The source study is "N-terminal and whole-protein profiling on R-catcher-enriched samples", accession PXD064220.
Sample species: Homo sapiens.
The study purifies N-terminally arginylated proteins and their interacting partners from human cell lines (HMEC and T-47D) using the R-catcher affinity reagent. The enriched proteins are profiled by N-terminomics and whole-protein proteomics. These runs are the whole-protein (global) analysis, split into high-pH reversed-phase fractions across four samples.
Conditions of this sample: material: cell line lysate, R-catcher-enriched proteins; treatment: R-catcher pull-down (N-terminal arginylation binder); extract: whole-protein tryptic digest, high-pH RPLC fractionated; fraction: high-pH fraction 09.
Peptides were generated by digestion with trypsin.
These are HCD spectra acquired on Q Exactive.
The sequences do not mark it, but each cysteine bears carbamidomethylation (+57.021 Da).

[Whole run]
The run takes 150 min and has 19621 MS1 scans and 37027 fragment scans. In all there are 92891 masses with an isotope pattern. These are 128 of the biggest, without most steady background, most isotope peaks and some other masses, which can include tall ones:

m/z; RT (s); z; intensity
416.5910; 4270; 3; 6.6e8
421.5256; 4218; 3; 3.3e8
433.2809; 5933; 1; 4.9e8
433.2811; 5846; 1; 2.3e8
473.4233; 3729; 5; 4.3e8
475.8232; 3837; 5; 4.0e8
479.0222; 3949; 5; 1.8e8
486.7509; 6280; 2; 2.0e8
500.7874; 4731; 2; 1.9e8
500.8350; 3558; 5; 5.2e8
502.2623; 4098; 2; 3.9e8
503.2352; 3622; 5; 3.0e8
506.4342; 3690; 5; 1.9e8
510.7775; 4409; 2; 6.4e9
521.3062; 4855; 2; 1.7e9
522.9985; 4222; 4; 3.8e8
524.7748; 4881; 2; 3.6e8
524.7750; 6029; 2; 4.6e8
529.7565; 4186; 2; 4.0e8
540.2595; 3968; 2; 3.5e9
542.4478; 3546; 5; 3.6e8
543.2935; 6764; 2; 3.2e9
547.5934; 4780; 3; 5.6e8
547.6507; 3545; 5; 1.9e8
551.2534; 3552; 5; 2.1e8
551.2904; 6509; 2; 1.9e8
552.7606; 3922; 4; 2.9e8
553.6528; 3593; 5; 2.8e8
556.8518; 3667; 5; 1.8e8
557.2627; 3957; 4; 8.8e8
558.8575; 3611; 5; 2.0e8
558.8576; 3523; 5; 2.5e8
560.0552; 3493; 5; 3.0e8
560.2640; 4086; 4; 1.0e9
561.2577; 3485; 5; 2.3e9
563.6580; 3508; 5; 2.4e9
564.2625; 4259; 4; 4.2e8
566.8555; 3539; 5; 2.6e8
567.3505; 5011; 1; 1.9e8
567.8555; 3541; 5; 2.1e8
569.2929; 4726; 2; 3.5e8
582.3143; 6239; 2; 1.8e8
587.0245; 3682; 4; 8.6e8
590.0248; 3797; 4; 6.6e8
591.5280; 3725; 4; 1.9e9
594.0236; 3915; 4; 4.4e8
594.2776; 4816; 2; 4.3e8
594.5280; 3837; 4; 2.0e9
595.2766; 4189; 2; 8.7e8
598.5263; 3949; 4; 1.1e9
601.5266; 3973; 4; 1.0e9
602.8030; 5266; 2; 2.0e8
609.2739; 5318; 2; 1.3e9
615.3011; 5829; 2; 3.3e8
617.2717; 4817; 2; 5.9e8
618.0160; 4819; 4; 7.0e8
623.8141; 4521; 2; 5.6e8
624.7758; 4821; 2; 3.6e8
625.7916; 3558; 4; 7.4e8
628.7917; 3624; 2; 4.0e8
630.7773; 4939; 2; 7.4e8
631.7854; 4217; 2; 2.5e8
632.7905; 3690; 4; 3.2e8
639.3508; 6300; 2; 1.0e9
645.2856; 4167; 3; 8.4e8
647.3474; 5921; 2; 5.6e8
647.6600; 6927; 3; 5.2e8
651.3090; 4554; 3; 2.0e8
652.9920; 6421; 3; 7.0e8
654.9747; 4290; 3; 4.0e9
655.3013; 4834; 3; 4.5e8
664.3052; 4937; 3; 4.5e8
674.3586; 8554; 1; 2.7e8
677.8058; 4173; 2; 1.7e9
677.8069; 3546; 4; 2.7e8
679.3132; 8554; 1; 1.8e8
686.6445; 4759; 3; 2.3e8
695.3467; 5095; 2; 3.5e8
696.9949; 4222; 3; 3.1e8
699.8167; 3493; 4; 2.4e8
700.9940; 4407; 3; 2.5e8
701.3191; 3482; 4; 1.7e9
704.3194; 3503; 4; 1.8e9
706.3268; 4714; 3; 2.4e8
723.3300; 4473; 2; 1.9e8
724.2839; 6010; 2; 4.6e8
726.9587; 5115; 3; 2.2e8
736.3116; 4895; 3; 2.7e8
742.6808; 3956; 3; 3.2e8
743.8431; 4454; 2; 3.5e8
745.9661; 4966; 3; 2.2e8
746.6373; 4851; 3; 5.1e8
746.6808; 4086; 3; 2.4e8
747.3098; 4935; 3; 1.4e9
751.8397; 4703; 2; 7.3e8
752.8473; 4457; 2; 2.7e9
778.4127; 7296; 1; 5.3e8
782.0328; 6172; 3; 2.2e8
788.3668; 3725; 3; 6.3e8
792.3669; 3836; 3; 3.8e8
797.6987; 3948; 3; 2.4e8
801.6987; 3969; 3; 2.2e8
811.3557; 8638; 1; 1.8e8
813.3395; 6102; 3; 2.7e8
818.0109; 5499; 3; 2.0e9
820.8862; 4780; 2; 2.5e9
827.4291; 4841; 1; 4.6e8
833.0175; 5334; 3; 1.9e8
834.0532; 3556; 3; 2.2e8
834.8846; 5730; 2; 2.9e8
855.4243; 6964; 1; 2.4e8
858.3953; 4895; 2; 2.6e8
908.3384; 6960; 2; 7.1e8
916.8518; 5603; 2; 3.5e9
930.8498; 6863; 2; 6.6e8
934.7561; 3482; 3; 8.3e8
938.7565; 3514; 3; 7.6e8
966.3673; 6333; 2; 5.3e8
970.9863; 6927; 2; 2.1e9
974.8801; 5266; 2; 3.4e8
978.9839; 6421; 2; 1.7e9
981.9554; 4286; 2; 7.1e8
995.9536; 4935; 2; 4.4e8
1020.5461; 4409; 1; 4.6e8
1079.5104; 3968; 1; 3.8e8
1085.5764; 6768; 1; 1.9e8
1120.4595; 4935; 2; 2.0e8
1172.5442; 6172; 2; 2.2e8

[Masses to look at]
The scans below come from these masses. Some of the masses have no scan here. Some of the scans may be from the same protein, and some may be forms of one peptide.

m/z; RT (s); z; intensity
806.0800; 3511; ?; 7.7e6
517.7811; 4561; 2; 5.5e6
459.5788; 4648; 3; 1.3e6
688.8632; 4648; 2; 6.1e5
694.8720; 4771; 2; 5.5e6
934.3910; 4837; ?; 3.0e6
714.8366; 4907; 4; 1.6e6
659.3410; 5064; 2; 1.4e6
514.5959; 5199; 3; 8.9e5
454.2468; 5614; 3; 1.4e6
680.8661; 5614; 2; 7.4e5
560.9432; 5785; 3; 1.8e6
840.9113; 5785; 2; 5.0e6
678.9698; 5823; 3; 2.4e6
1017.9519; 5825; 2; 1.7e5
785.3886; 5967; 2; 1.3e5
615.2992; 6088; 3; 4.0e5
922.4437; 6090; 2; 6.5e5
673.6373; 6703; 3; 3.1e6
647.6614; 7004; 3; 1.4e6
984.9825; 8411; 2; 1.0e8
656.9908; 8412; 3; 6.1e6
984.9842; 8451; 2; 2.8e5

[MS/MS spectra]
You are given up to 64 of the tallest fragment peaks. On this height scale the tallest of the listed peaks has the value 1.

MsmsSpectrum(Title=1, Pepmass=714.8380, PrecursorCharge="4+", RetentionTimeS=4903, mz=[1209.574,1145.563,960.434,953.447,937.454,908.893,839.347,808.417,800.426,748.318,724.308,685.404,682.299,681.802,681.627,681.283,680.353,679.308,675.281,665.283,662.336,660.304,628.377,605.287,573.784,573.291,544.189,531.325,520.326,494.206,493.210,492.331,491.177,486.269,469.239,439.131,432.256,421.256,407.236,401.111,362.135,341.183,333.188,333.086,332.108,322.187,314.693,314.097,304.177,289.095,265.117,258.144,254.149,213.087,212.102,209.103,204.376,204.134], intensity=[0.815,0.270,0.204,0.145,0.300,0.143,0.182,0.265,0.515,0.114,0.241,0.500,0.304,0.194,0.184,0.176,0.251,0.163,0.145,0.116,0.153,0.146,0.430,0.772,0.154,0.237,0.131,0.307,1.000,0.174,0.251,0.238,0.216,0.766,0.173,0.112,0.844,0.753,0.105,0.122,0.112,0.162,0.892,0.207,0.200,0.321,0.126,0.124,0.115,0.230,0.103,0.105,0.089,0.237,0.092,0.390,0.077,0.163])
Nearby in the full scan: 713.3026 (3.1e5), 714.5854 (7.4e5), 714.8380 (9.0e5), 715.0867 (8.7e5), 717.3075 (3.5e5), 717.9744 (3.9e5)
Candidate: HAIVVCQETDDTYIPLNHM(ox)DPNQK via the M+2 peak, probability 90%
Source protein: 2-oxoadipate dehydrogenase complex component E1 (DHTKD1, Q96HY7)
Annotated peaks: 209.103 (b2); 258.144 (y2-NH3); 304.177 (b3-H2O); 314.097 (internal TDD-H2O); 322.187 (b3); 332.108 (internal TDD); 421.256 (b4); 469.239 (b8^2); 486.269 (y4); 492.331 (a5); 520.326 (b5); 573.291 (y10-CH4SO^2); 605.287 (y10^2); 662.336 (b6-H2O); 680.353 (b6); 724.308 (internal PLNHM(ox)D); 748.318 (y6); 808.417 (b7); 937.454 (b8); 1145.563 (y10-CH4SO); 1209.574 (y10)

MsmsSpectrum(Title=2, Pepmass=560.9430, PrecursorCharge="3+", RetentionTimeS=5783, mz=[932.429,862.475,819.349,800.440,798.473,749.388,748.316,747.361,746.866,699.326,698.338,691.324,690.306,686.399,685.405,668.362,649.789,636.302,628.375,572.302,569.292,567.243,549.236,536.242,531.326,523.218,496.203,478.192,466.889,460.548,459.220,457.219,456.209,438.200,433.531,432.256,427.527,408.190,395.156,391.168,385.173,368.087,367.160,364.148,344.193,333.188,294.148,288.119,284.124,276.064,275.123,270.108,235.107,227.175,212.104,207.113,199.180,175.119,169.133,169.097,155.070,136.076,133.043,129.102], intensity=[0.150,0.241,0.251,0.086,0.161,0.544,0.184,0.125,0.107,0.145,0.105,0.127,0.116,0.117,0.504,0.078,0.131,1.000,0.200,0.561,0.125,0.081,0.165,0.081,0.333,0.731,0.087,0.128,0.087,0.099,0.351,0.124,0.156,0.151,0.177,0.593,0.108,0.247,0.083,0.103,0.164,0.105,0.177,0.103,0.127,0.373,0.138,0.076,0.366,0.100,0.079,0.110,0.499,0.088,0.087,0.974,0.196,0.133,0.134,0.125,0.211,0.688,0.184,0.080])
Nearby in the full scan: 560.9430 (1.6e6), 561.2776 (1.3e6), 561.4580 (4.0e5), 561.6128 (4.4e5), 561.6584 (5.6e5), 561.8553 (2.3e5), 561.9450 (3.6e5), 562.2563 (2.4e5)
Candidate: AYEPADTALLLDNM(ox)K, probability 99%
Source protein: Anterior gradient protein 2 homolog (AGR2, O95994)
Annotated peaks: 129.102 (y1-H2O); 136.076 (Imm-Y); 169.097 (internal PA); 199.180 (internal LL-CO); 207.113 (a2); 227.175 (internal LL); 235.107 (b2); 270.108 (internal ADT-H2O); 284.124 (internal PAD); 288.119 (internal ADT); 294.148 (y2); 344.193 (y3-CH4SO); 364.148 (b3); 385.173 (internal PADT); 391.168 (y3-NH3); 408.190 (y3); 456.209 (internal PADTA); 459.220 (y4-CH4SO); 523.218 (y4); 569.292 (internal PADTAL); 572.302 (y5-CH4SO); 636.302 (y5); 748.316 (b7); 749.388 (y6); 798.473 (y7-CH4SO); 819.349 (b8); 862.475 (y7); 932.429 (b9)

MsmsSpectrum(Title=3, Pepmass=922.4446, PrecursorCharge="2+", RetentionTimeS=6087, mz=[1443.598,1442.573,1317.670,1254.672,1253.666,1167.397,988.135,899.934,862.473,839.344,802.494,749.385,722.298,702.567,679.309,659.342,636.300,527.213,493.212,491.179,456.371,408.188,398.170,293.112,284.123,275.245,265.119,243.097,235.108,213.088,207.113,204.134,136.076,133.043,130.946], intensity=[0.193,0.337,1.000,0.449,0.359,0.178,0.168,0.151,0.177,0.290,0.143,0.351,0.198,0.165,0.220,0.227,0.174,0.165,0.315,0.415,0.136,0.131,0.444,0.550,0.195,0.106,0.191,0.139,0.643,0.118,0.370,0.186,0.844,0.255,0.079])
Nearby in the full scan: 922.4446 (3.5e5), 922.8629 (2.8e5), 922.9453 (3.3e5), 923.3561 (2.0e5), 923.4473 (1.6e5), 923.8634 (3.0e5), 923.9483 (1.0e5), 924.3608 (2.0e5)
Against scan 2, this peptide measures about 163.07 Da heavier. Shared peaks include that scan's y3, y5, y6 and y7. Shifted by that mass: scan 2's b2 to 398.170 (b3 here), b3 to 527.213 (b4 here).
Candidate: YAYEPADTALLLDNM(ox)K, probability 90%
Source protein: Anterior gradient protein 2 homolog (AGR2, O95994)
Annotated peaks: 136.076 (Imm-Y); 207.113 (a2); 235.108 (b2); 265.119 (internal YE-CO); 284.123 (internal PAD); 293.112 (internal YE); 398.170 (b3); 408.188 (y3); 527.213 (b4); 636.300 (y5); 659.342 (y12^2); 749.385 (y6); 862.473 (y7); 1253.666 (y12-CH4SO); 1254.672 (y12-CH4SO+i); 1317.670 (y12)

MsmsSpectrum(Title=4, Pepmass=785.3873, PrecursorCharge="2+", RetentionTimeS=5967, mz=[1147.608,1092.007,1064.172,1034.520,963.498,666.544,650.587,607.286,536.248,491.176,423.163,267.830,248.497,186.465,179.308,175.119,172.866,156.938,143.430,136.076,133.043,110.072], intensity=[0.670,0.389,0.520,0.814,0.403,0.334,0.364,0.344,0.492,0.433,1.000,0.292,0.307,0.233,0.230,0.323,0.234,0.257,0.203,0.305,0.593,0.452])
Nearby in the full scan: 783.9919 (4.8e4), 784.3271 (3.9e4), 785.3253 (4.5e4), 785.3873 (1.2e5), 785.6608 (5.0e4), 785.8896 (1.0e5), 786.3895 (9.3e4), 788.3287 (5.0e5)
Candidate: (fo)-GEAHLAVNDFELAR, probability 30%
Source protein: Peptidyl-prolyl cis-trans isomerase FKBP4 (FKBP4, Q02790), if the peptide is right
Annotated peaks: 110.072 (Imm-H); 175.119 (y1); 423.163 (b4); 536.248 (b5); 607.286 (b6); 963.498 (y8); 1034.520 (y9); 1147.608 (y10)

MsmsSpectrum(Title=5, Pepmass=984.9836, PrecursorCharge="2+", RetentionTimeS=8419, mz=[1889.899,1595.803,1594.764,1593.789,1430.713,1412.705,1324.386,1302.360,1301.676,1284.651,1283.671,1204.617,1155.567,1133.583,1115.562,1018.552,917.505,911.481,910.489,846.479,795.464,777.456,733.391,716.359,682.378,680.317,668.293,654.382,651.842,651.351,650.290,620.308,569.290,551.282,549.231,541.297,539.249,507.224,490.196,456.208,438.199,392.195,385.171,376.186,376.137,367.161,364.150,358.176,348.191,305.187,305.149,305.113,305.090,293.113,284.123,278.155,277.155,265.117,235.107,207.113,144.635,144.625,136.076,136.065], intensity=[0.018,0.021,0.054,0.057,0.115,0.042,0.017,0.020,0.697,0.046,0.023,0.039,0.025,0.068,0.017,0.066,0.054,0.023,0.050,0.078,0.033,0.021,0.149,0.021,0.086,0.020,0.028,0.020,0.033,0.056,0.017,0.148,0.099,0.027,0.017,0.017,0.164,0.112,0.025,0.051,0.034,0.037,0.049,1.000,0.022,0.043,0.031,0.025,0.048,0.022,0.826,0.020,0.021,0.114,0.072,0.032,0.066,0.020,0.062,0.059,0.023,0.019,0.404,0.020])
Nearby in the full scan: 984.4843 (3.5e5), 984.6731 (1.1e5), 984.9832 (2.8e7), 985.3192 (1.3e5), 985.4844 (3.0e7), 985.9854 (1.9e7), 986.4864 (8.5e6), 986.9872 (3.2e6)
Candidate: (fo)-LYAYEPADTALLLDNMK, probability 85%
Source protein: Anterior gradient protein 2 homolog (AGR2, O95994)
Annotated peaks: 136.076 (Imm-Y); 207.113 (internal YA-CO); 235.107 (internal YA); 265.117 (internal YE-CO); 277.155 (a2); 278.155 (y2); 284.123 (internal PAD); 293.113 (internal YE); 305.149 (b2); 348.191 (a3); 358.176 (b3-H2O); 364.150 (internal AYE); 376.186 (b3); 385.171 (internal PADT); 392.195 (y3); 456.208 (internal PADTA); 490.196 (y4-NH3); 507.224 (y4); 539.249 (b4); 569.290 (internal PADTAL); 620.308 (y5); 650.290 (b5-H2O); 651.351 (y12^2); 668.293 (b5); 716.359 (y6-NH3); 733.391 (y6); 846.479 (y7); 917.505 (y8); 1018.552 (y9); 1115.562 (y10-H2O); 1133.583 (y10); 1204.617 (y11); 1283.671 (y12-H2O); 1284.651 (y12-NH3); 1301.676 (y12); 1412.705 (y13-H2O); 1430.713 (y13); 1593.789 (y14)

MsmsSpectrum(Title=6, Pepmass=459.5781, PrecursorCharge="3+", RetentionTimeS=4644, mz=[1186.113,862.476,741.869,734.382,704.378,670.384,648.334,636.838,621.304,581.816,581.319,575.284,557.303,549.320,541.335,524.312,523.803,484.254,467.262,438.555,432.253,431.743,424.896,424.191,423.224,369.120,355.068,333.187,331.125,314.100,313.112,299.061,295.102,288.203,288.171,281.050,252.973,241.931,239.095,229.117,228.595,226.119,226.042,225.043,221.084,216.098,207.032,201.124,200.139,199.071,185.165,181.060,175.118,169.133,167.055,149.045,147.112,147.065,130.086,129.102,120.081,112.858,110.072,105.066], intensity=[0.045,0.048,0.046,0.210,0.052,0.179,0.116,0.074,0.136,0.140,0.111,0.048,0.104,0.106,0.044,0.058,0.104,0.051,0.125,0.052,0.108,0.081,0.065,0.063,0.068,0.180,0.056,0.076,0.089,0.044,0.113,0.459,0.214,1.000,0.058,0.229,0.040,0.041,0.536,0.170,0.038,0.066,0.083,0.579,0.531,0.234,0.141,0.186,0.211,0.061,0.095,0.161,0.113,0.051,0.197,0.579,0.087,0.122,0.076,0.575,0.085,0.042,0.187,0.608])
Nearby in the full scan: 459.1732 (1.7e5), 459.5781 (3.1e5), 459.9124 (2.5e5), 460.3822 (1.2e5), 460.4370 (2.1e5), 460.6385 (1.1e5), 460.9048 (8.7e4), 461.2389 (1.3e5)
Candidate: SQDLAKIM(ox)ADIR, probability 99%
Source protein: Keratin, type I cytoskeletal 18 (KRT18, P05783) (or a close relative)
Annotated peaks: 175.118 (y1); 199.071 (b2-NH3); 216.098 (b2); 288.203 (y2); 313.112 (b3-H2O); 314.100 (b3-NH3); 331.125 (b3); 423.224 (y7-NH3^2); 431.743 (y7^2); 467.262 (y8^2); 523.803 (y9^2); 549.320 (y10-CH4SO^2); 557.303 (y5-CH4SO); 581.319 (y10^2); 581.816 (y10^2+i); 621.304 (y5); 636.838 (y11-NH3^2); 670.384 (y6-CH4SO); 734.382 (y6); 862.476 (y7)

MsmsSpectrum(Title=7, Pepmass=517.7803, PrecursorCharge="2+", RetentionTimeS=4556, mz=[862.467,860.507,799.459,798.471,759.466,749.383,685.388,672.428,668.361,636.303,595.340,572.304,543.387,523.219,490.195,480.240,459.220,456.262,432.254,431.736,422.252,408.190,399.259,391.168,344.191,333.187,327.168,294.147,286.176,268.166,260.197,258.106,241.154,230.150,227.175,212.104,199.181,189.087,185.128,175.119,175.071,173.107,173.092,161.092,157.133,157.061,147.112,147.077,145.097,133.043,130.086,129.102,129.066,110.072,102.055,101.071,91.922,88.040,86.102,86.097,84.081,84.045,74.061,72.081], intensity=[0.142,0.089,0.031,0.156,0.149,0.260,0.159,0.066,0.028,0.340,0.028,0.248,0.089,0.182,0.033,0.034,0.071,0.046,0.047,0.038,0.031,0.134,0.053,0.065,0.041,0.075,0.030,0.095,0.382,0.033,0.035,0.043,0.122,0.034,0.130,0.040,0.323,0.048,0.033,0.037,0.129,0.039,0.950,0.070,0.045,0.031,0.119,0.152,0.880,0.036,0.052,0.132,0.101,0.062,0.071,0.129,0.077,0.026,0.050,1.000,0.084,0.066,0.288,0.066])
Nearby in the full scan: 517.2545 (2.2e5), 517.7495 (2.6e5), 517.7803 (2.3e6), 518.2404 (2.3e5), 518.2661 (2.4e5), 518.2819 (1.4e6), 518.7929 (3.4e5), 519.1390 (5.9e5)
Relative to scan 2, this peptide measures about 646.26 Da lighter. Recurring here: scan 2's y2, y3, y4, y5, y6 and y7. Moved by the same mass: that scan's b8 to 173.092 (b2 here), b9 to 286.176 (b3 here).
Candidate: TALLLDNM(ox)K, probability 99%
Source protein: Anterior gradient protein 2 homolog (AGR2, O95994)
Annotated peaks: 74.061 (a1); 84.081 (Imm-K-NH3); 86.097 (Imm-L/I); 88.040 (Imm-D); 129.102 (y1-H2O); 130.086 (y1-NH3); 145.097 (a2); 147.112 (y1); 157.133 (internal AL-CO); 173.092 (b2); 185.128 (internal AL); 199.181 (internal LL-CO); 227.175 (internal LL); 230.150 (y2-CH4SO); 268.166 (b3-H2O); 286.176 (b3); 294.147 (y2); 344.191 (y3-CH4SO); 391.168 (y3-NH3); 399.259 (b4); 408.190 (y3); 431.736 (y7^2); 459.220 (y4-CH4SO); 490.195 (internal LDNM(ox)); 523.219 (y4); 572.304 (y5-CH4SO); 636.303 (y5); 685.388 (y6-CH4SO); 749.383 (y6); 798.471 (y7-CH4SO); 862.467 (y7)

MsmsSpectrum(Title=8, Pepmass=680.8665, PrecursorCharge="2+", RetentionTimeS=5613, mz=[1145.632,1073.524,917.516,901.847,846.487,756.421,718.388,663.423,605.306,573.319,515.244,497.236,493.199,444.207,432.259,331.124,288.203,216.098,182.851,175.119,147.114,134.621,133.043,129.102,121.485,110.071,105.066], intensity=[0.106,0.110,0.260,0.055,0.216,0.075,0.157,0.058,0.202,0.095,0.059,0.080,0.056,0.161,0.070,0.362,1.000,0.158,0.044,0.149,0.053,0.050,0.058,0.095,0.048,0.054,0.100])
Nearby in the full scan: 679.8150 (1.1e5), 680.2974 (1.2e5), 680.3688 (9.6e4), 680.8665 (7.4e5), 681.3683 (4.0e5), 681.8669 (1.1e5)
Compared with scan 6, the neutral mass is about 15.99 Da lighter. Recurring here: scan 6's b2, b3, y1 and y2. Moved by the same mass, divided by the ion's charge: scan 6's y5 to 605.306, y6 to 718.388, y7 to 846.487, y10^2 to 573.319.
Candidate: SQDLAKIMADIR, probability 99%
Source protein: Keratin, type I cytoskeletal 18 (KRT18, P05783) (or a close relative)
Annotated peaks: 175.119 (y1); 216.098 (b2); 288.203 (y2); 331.124 (b3); 444.207 (b4); 497.236 (b5-H2O); 515.244 (b5); 573.319 (y10^2); 605.306 (y5); 718.388 (y6); 756.421 (b7); 846.487 (y7); 917.516 (y8); 1073.524 (b10); 1145.632 (y10)

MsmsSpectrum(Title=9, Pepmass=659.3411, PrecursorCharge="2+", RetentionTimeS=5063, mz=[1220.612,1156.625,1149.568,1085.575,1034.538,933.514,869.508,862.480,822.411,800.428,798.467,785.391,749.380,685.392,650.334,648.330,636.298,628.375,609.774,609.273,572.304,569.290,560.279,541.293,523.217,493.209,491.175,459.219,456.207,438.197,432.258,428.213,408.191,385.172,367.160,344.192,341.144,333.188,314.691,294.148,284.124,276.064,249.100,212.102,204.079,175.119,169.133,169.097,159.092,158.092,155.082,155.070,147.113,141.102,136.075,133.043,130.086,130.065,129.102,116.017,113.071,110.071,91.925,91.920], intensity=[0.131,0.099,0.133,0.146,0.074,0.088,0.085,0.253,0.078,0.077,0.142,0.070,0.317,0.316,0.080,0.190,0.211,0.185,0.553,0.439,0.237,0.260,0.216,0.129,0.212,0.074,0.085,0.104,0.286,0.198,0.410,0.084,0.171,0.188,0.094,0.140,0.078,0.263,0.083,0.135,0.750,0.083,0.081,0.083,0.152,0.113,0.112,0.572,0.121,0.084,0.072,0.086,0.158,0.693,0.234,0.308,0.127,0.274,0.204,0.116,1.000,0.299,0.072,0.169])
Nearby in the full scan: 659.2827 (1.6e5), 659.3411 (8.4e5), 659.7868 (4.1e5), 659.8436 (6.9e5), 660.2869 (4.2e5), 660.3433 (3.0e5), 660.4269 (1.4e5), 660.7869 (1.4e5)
Against scan 7, this peptide measures about 283.12 Da heavier. The peaks in common include scan 7's y1, y2, y3, y4, y5, y6 and y7. Moved by the same mass: scan 7's b2 to 456.207 (b5 here), b3 to 569.290 (b6 here).
Candidate: PADTALLLDNM(ox)K, probability 99%
Source protein: Anterior gradient protein 2 homolog (AGR2, O95994)
Annotated peaks: 129.102 (y1-H2O); 130.086 (y1-NH3); 141.102 (a2); 147.113 (y1); 169.097 (b2); 284.124 (b3); 294.148 (y2); 344.192 (y3-CH4SO); 367.160 (b4-H2O); 385.172 (b4); 408.191 (y3); 428.213 (a5); 438.197 (b5-H2O); 456.207 (b5); 459.219 (y4-CH4SO); 523.217 (y4); 569.290 (b6); 572.304 (y5-CH4SO); 636.298 (y5); 650.334 (prec-H2O^2); 685.392 (y6-CH4SO); 749.380 (y6); 798.467 (y7-CH4SO); 862.480 (y7); 869.508 (y8-CH4SO); 933.514 (y8); 1034.538 (y9); 1085.575 (y10-CH4SO); 1149.568 (y10); 1156.625 (y11-CH4SO); 1220.612 (y11)

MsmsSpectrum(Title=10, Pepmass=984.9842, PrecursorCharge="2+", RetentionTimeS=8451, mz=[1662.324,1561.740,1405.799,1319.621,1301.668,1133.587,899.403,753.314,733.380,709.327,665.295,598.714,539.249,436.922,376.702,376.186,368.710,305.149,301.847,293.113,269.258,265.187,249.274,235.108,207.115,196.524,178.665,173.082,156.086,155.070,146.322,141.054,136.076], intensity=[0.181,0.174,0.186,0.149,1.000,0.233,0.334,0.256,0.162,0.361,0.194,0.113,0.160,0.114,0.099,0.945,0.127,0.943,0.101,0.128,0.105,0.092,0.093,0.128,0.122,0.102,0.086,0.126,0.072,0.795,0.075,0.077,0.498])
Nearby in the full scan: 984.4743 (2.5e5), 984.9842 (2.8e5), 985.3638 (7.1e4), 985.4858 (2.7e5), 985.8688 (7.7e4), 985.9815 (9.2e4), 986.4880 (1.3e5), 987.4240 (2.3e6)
Candidate: (fo)-LYAYEPADTALLLDNMK, probability 40%
Source protein: Anterior gradient protein 2 homolog (AGR2, O95994), if the peptide is right
Annotated peaks: 136.076 (Imm-Y); 235.108 (internal YA); 293.113 (internal YE); 305.149 (b2); 376.186 (b3); 539.249 (b4); 733.380 (y6); 1133.587 (y10); 1301.668 (y12)

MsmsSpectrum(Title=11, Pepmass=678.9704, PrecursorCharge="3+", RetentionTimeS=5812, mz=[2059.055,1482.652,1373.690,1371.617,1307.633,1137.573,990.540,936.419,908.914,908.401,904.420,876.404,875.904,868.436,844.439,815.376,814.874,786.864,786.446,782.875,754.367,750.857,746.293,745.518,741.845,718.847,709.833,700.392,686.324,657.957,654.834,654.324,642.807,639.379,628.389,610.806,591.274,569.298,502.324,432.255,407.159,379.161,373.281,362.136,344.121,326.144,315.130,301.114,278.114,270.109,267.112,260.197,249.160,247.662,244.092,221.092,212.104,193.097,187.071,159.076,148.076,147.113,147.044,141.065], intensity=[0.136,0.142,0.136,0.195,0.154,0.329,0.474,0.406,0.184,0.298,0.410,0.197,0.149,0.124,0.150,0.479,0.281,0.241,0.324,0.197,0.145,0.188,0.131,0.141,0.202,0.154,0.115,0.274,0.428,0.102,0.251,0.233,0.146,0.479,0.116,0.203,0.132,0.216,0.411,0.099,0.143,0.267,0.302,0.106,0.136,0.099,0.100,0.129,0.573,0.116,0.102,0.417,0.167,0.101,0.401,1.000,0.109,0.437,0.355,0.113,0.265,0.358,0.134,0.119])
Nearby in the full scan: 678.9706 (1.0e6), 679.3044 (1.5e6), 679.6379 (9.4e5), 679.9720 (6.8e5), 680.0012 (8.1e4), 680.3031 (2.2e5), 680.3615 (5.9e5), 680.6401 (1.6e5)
Candidate: YGGEGAESM(ox)M(ox)GFFHELLK, probability 99%
Source protein: 2-oxoadipate dehydrogenase complex component E1 (DHTKD1, Q96HY7)
Annotated peaks: 147.113 (y1); 159.076 (internal GE-CO); 187.071 (internal GE); 193.097 (a2); 221.092 (b2); 244.092 (internal GGE); 260.197 (y2); 278.114 (b3); 301.114 (internal GGEG); 315.130 (internal GEGA); 373.281 (y3); 379.161 (a4); 407.159 (b4); 502.324 (y4); 610.806 (y10-CH4SO^2); 639.379 (y5); 642.807 (y10^2); 654.324 (y11-CH4SO^2); 686.324 (y11^2); 741.845 (y12-H2O^2); 782.875 (y14-CH4SO^2); 786.446 (y6); 814.874 (y14^2); 815.376 (y14^2+i); 904.420 (y17-CH4SO^2); 936.419 (y17^2); 990.540 (y8); 1137.573 (y9)

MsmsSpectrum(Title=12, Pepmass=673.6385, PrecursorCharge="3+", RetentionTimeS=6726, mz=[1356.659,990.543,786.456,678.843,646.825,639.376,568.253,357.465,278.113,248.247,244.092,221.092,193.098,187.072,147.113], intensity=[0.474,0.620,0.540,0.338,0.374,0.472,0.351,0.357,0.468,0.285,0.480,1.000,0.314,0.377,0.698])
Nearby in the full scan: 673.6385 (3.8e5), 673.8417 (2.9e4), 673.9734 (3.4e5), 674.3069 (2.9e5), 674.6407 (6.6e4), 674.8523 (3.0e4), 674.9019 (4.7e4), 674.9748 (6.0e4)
Candidate: YGGEGAESM(ox)MGFFHELLK, probability 45% or YGGEGAESMM(ox)GFFHELLK, probability 45%
The doubt is over which residue is modified.
Source protein: 2-oxoadipate dehydrogenase complex component E1 (DHTKD1, Q96HY7)
Annotated peaks under the best match: 147.113 (y1); 187.072 (internal GE); 193.098 (a2); 221.092 (b2); 244.092 (internal GGE); 278.113 (b3); 639.376 (y5); 786.456 (y6); 990.543 (y8)

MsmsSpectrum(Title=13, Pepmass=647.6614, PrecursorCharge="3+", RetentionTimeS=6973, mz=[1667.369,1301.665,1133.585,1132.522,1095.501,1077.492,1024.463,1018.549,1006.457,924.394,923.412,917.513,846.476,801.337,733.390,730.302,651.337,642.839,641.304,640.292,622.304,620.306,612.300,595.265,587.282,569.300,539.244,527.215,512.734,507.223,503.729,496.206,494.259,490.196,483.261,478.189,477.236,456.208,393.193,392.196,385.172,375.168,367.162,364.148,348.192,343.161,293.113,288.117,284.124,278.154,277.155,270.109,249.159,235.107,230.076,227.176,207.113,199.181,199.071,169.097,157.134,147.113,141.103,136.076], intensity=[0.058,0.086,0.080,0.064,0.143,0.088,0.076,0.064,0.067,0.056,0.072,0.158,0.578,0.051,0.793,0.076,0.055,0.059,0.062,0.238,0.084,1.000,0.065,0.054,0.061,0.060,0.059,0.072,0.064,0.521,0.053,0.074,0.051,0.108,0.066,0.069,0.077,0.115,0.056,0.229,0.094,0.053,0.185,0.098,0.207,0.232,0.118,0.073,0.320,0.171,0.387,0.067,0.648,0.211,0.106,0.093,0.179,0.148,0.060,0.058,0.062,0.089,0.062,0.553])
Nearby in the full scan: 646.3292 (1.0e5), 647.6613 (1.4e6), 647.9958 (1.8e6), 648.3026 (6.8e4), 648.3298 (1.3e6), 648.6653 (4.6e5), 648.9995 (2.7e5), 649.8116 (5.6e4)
Against scan 5, the neutral mass is about 27.99 Da lighter. Shared peaks include that scan's y5, y6, y7, y8, y9, y10, y12 and y12^2. Shifted by that mass: scan 5's b2 to 277.155, b3 to 348.192, b5 to 640.292.
Candidate: LYAYEPADTALLLDNMK, probability 99%
Source protein: Anterior gradient protein 2 homolog (AGR2, O95994)
Annotated peaks: 136.076 (Imm-Y); 141.103 (internal PA-CO); 147.113 (y1); 169.097 (internal PA); 199.181 (internal LL-CO); 207.113 (internal YA-CO); 227.176 (internal LL); 230.076 (internal DN); 235.107 (internal YA); 249.159 (a2); 270.109 (internal ADT-H2O); 277.155 (b2); 278.154 (y2); 284.124 (internal PAD); 288.117 (internal ADT); 293.113 (internal YE); 343.161 (internal LDN); 348.192 (b3); 364.148 (internal AYE); 375.168 (y3-NH3); 385.172 (internal PADT); 392.196 (y3); 456.208 (internal PADTA); 490.196 (y4-NH3); 507.223 (y4); 527.215 (internal YAYE); 612.300 (a5); 620.306 (y5); 640.292 (b5); 651.337 (y12^2); 733.390 (y6); 846.476 (y7); 917.513 (y8); 923.412 (b8); 1006.457 (b9-H2O); 1018.549 (y9); 1024.463 (b9); 1077.492 (b10-H2O); 1095.501 (b10); 1133.585 (y10); 1301.665 (y12)

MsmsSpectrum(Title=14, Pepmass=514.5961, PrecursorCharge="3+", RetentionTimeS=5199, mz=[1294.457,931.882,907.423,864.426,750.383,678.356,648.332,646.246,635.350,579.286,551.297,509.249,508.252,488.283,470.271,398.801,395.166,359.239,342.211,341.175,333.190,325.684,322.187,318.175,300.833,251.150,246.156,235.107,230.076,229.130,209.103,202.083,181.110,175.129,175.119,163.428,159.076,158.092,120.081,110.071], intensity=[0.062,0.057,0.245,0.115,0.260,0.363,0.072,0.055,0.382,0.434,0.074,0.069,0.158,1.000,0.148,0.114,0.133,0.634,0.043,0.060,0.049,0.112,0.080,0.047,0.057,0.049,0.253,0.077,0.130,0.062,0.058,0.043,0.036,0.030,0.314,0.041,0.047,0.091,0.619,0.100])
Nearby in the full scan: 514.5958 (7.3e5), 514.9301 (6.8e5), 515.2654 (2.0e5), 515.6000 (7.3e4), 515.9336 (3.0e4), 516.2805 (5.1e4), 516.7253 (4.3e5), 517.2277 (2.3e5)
Candidate: GEAHLAVNDFELAR, probability 99%
Source protein: Peptidyl-prolyl cis-trans isomerase FKBP4 (FKBP4, Q02790)
Annotated peaks: 110.071 (Imm-H); 120.081 (Imm-F); 158.092 (y1-NH3); 159.076 (a2); 175.119 (y1); 181.110 (internal AH-CO); 202.083 (internal ND-CO); 209.103 (internal AH); 229.130 (y2-NH3); 230.076 (internal ND); 246.156 (y2); 251.150 (internal HL); 318.175 (y5^2); 322.187 (internal AHL); 342.211 (y3-NH3); 359.239 (y3); 395.166 (b4); 470.271 (y4-H2O); 488.283 (y4); 508.252 (b5); 509.249 (y9-NH3^2); 551.297 (a6); 579.286 (b6); 635.350 (y5); 678.356 (b7); 750.383 (y6); 864.426 (y7); 907.423 (b9)

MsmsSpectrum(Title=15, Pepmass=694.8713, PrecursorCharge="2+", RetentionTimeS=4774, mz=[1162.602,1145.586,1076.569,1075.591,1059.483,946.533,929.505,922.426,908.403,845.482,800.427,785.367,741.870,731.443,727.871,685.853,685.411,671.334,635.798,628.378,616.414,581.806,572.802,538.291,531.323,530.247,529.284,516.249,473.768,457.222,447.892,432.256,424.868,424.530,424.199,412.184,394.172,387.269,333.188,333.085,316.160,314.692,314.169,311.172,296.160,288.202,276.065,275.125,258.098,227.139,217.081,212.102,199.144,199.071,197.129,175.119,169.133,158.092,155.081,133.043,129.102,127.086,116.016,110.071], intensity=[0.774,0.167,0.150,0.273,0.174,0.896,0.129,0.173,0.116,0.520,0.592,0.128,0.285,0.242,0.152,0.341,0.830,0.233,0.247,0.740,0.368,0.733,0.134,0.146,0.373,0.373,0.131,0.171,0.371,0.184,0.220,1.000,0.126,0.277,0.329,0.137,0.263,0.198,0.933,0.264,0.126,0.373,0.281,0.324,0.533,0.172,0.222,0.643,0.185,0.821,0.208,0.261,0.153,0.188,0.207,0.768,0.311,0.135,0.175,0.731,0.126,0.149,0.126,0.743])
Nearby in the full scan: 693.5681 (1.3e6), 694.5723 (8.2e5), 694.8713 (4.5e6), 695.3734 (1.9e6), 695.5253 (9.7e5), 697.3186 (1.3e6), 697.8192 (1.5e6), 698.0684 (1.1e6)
Candidate: (fo)-VVSETNDTKVLR, probability 85%
Source protein: Keratin, type I cytoskeletal 18 (KRT18, P05783) (or a close relative)
Annotated peaks: 158.092 (y1-NH3); 175.119 (y1); 199.144 (a2); 227.139 (b2); 288.202 (y2); 296.160 (b3-H2O); 314.169 (b3); 387.269 (y3); 473.768 (y8^2); 529.284 (y9-H2O^2); 538.291 (y9^2); 572.802 (y10-H2O^2); 581.806 (y10^2); 616.414 (y5); 731.443 (y6); 845.482 (y7); 929.505 (y8-NH3); 946.533 (y8); 1145.586 (y10-NH3); 1162.602 (y10)

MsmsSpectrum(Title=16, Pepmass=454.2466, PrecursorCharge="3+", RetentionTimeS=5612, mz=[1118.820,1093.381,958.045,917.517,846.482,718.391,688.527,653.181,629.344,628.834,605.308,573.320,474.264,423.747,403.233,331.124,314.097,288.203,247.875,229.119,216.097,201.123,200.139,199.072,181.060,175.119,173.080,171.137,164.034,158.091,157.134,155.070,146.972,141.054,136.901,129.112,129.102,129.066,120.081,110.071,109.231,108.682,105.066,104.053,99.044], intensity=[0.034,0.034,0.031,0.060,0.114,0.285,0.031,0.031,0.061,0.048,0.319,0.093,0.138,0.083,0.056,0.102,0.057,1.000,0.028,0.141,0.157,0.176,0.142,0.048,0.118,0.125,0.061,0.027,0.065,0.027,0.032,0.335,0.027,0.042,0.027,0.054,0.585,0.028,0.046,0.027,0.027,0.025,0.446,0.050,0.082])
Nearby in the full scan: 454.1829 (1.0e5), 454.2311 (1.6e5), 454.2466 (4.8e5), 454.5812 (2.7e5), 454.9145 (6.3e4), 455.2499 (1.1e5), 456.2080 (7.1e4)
The same neutral mass as scan 8, at another charge and at about the same time. Shared peaks include that scan's b3, y1, y2, y5, y6, y7, y8 and y10^2.
Candidate: SQDLAKIMADIR, probability 99%
Source protein: Keratin, type I cytoskeletal 18 (KRT18, P05783) (or a close relative)
Annotated peaks: 104.053 (Imm-M); 129.112 (Imm-R); 158.091 (y1-NH3); 175.119 (y1); 199.072 (b2-NH3); 200.139 (internal AK); 201.123 (internal DL-CO); 216.097 (b2); 229.119 (internal DL); 288.203 (y2); 314.097 (b3-NH3); 331.124 (b3); 403.233 (y3); 423.747 (y7^2); 474.264 (y4); 573.320 (y10^2); 605.308 (y5); 628.834 (y11-NH3^2); 718.391 (y6); 846.482 (y7); 917.517 (y8)

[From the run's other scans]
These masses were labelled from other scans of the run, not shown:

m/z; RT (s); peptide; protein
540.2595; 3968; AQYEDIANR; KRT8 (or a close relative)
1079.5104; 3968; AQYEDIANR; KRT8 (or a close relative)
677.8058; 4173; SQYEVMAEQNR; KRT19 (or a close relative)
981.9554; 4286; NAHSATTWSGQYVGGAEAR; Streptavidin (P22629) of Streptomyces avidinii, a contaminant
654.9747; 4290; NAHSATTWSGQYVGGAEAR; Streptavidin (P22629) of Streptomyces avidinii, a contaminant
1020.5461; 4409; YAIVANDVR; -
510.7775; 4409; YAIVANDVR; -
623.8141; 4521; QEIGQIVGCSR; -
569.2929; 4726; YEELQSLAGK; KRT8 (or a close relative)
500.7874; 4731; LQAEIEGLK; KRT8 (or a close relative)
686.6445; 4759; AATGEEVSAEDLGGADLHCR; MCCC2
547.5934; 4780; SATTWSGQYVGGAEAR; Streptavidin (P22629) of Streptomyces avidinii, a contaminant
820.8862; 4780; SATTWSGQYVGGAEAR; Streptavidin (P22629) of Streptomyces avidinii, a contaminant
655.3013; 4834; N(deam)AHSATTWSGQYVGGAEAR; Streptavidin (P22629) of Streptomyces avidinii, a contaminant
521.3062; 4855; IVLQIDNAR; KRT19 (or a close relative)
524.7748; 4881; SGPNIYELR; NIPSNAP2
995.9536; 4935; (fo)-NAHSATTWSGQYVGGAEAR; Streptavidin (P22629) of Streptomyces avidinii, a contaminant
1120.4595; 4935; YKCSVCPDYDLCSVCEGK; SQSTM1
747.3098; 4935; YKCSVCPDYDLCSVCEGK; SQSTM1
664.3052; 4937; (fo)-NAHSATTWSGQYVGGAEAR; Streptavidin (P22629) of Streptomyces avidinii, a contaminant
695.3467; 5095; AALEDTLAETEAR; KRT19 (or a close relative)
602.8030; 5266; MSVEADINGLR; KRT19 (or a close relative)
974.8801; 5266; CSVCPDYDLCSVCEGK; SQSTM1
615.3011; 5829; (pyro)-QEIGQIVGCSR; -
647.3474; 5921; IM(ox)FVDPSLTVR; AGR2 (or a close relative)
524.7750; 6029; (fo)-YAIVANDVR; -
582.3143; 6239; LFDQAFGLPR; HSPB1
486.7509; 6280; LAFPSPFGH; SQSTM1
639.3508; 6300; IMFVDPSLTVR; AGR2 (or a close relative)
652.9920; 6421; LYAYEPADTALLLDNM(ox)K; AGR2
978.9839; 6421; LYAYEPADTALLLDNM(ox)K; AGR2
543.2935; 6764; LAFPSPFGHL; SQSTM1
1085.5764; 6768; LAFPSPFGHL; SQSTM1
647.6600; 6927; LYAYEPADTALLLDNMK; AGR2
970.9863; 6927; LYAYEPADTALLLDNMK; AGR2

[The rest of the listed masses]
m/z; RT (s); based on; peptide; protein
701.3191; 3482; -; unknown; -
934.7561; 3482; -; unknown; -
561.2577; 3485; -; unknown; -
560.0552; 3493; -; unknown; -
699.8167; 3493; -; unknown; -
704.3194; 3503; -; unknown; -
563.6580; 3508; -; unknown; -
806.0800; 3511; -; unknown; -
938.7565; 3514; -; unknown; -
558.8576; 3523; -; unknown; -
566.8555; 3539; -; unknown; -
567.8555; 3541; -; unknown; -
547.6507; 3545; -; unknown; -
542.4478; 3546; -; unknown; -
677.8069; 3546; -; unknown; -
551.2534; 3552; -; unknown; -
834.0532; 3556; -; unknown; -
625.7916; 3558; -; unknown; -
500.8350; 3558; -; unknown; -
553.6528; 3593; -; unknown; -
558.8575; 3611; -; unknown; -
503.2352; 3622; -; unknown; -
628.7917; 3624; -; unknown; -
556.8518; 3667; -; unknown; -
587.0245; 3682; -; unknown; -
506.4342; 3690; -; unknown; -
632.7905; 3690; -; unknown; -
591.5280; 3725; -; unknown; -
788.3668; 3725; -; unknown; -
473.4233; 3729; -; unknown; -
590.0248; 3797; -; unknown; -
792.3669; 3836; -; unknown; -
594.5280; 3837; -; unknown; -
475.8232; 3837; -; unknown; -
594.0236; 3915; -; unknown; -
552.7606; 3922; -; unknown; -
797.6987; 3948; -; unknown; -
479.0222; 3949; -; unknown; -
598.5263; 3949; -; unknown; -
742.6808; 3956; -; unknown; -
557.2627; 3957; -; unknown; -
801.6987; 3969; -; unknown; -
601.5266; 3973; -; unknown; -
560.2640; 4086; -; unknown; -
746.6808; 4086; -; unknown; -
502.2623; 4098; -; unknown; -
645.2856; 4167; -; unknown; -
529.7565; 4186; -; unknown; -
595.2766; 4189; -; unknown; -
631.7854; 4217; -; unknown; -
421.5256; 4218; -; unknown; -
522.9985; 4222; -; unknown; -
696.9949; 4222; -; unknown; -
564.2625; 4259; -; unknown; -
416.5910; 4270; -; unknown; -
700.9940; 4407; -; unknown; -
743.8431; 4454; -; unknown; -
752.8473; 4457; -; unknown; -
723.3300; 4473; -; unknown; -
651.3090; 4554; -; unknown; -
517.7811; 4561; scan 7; TALLLDNM(ox)K; AGR2
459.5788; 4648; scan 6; SQDLAKIM(ox)ADIR; KRT18 (or a close relative)
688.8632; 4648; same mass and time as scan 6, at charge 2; SQDLAKIM(ox)ADIR; KRT18 (or a close relative)
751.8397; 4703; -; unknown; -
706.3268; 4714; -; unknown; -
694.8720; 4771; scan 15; (fo)-VVSETNDTKVLR; KRT18 (or a close relative)
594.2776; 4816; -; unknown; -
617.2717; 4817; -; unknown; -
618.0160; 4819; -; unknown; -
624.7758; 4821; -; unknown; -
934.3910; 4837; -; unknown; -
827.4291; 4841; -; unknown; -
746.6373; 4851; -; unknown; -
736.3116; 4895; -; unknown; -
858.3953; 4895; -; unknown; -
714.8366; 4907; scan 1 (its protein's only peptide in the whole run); HAIVVCQETDDTYIPLNHM(ox)DPNQK via the M+2 peak; DHTKD1 (rests on one peptide)
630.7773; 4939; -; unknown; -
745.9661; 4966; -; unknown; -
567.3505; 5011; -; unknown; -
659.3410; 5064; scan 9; PADTALLLDNM(ox)K; AGR2
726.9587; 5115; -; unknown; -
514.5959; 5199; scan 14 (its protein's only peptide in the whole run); GEAHLAVNDFELAR; FKBP4 (rests on one peptide)
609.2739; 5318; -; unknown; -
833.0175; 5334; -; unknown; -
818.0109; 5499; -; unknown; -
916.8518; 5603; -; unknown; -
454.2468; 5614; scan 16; SQDLAKIMADIR; KRT18 (or a close relative)
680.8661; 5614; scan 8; SQDLAKIMADIR; KRT18 (or a close relative)
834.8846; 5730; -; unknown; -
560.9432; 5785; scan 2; AYEPADTALLLDNM(ox)K; AGR2
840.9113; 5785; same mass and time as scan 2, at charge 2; AYEPADTALLLDNM(ox)K; AGR2
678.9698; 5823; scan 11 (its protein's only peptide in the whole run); YGGEGAESM(ox)M(ox)GFFHELLK; DHTKD1 (rests on one peptide)
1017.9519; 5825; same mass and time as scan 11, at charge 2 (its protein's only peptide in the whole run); YGGEGAESM(ox)M(ox)GFFHELLK; DHTKD1 (rests on one peptide)
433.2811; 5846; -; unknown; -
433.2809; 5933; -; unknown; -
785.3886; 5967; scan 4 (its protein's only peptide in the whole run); (fo)-GEAHLAVNDFELAR (only a guess); FKBP4, if the peptide is right (rests on one peptide)
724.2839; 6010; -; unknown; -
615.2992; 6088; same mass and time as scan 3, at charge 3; YAYEPADTALLLDNM(ox)K; AGR2
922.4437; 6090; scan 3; YAYEPADTALLLDNM(ox)K; AGR2
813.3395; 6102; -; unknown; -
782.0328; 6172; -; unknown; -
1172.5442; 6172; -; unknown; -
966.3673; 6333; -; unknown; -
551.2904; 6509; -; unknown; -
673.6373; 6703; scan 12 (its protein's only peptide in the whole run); YGGEGAESM(ox)MGFFHELLK (site uncertain); DHTKD1 (rests on one peptide)
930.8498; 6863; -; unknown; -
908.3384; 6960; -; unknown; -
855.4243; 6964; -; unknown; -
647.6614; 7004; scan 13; LYAYEPADTALLLDNMK; AGR2
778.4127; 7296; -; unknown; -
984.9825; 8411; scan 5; (fo)-LYAYEPADTALLLDNMK; AGR2
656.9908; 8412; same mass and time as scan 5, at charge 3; (fo)-LYAYEPADTALLLDNMK; AGR2
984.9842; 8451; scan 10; (fo)-LYAYEPADTALLLDNMK (only a guess); AGR2, if the peptide is right
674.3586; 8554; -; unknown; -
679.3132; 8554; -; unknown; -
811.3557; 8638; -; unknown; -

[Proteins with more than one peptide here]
- Scans 1, 11 and 12: 2 peptides of 2-oxoadipate dehydrogenase complex component E1 (DHTKD1, Q96HY7). These scans cover residues 190-207 and 605-628 of its 919 residues.
- Scans 2, 3, 5, 7, 9 and 13: 5 peptides of Anterior gradient protein 2 homolog (AGR2, O95994). These scans cover residues 149-165 of its 175 residues. Scan 10 may belong here too.
- Scans 6, 8, 15 and 16: 2 peptides of Keratin, type I cytoskeletal 18 (KRT18, P05783). These scans cover residues 242-253 and 418-429 of its 430 residues.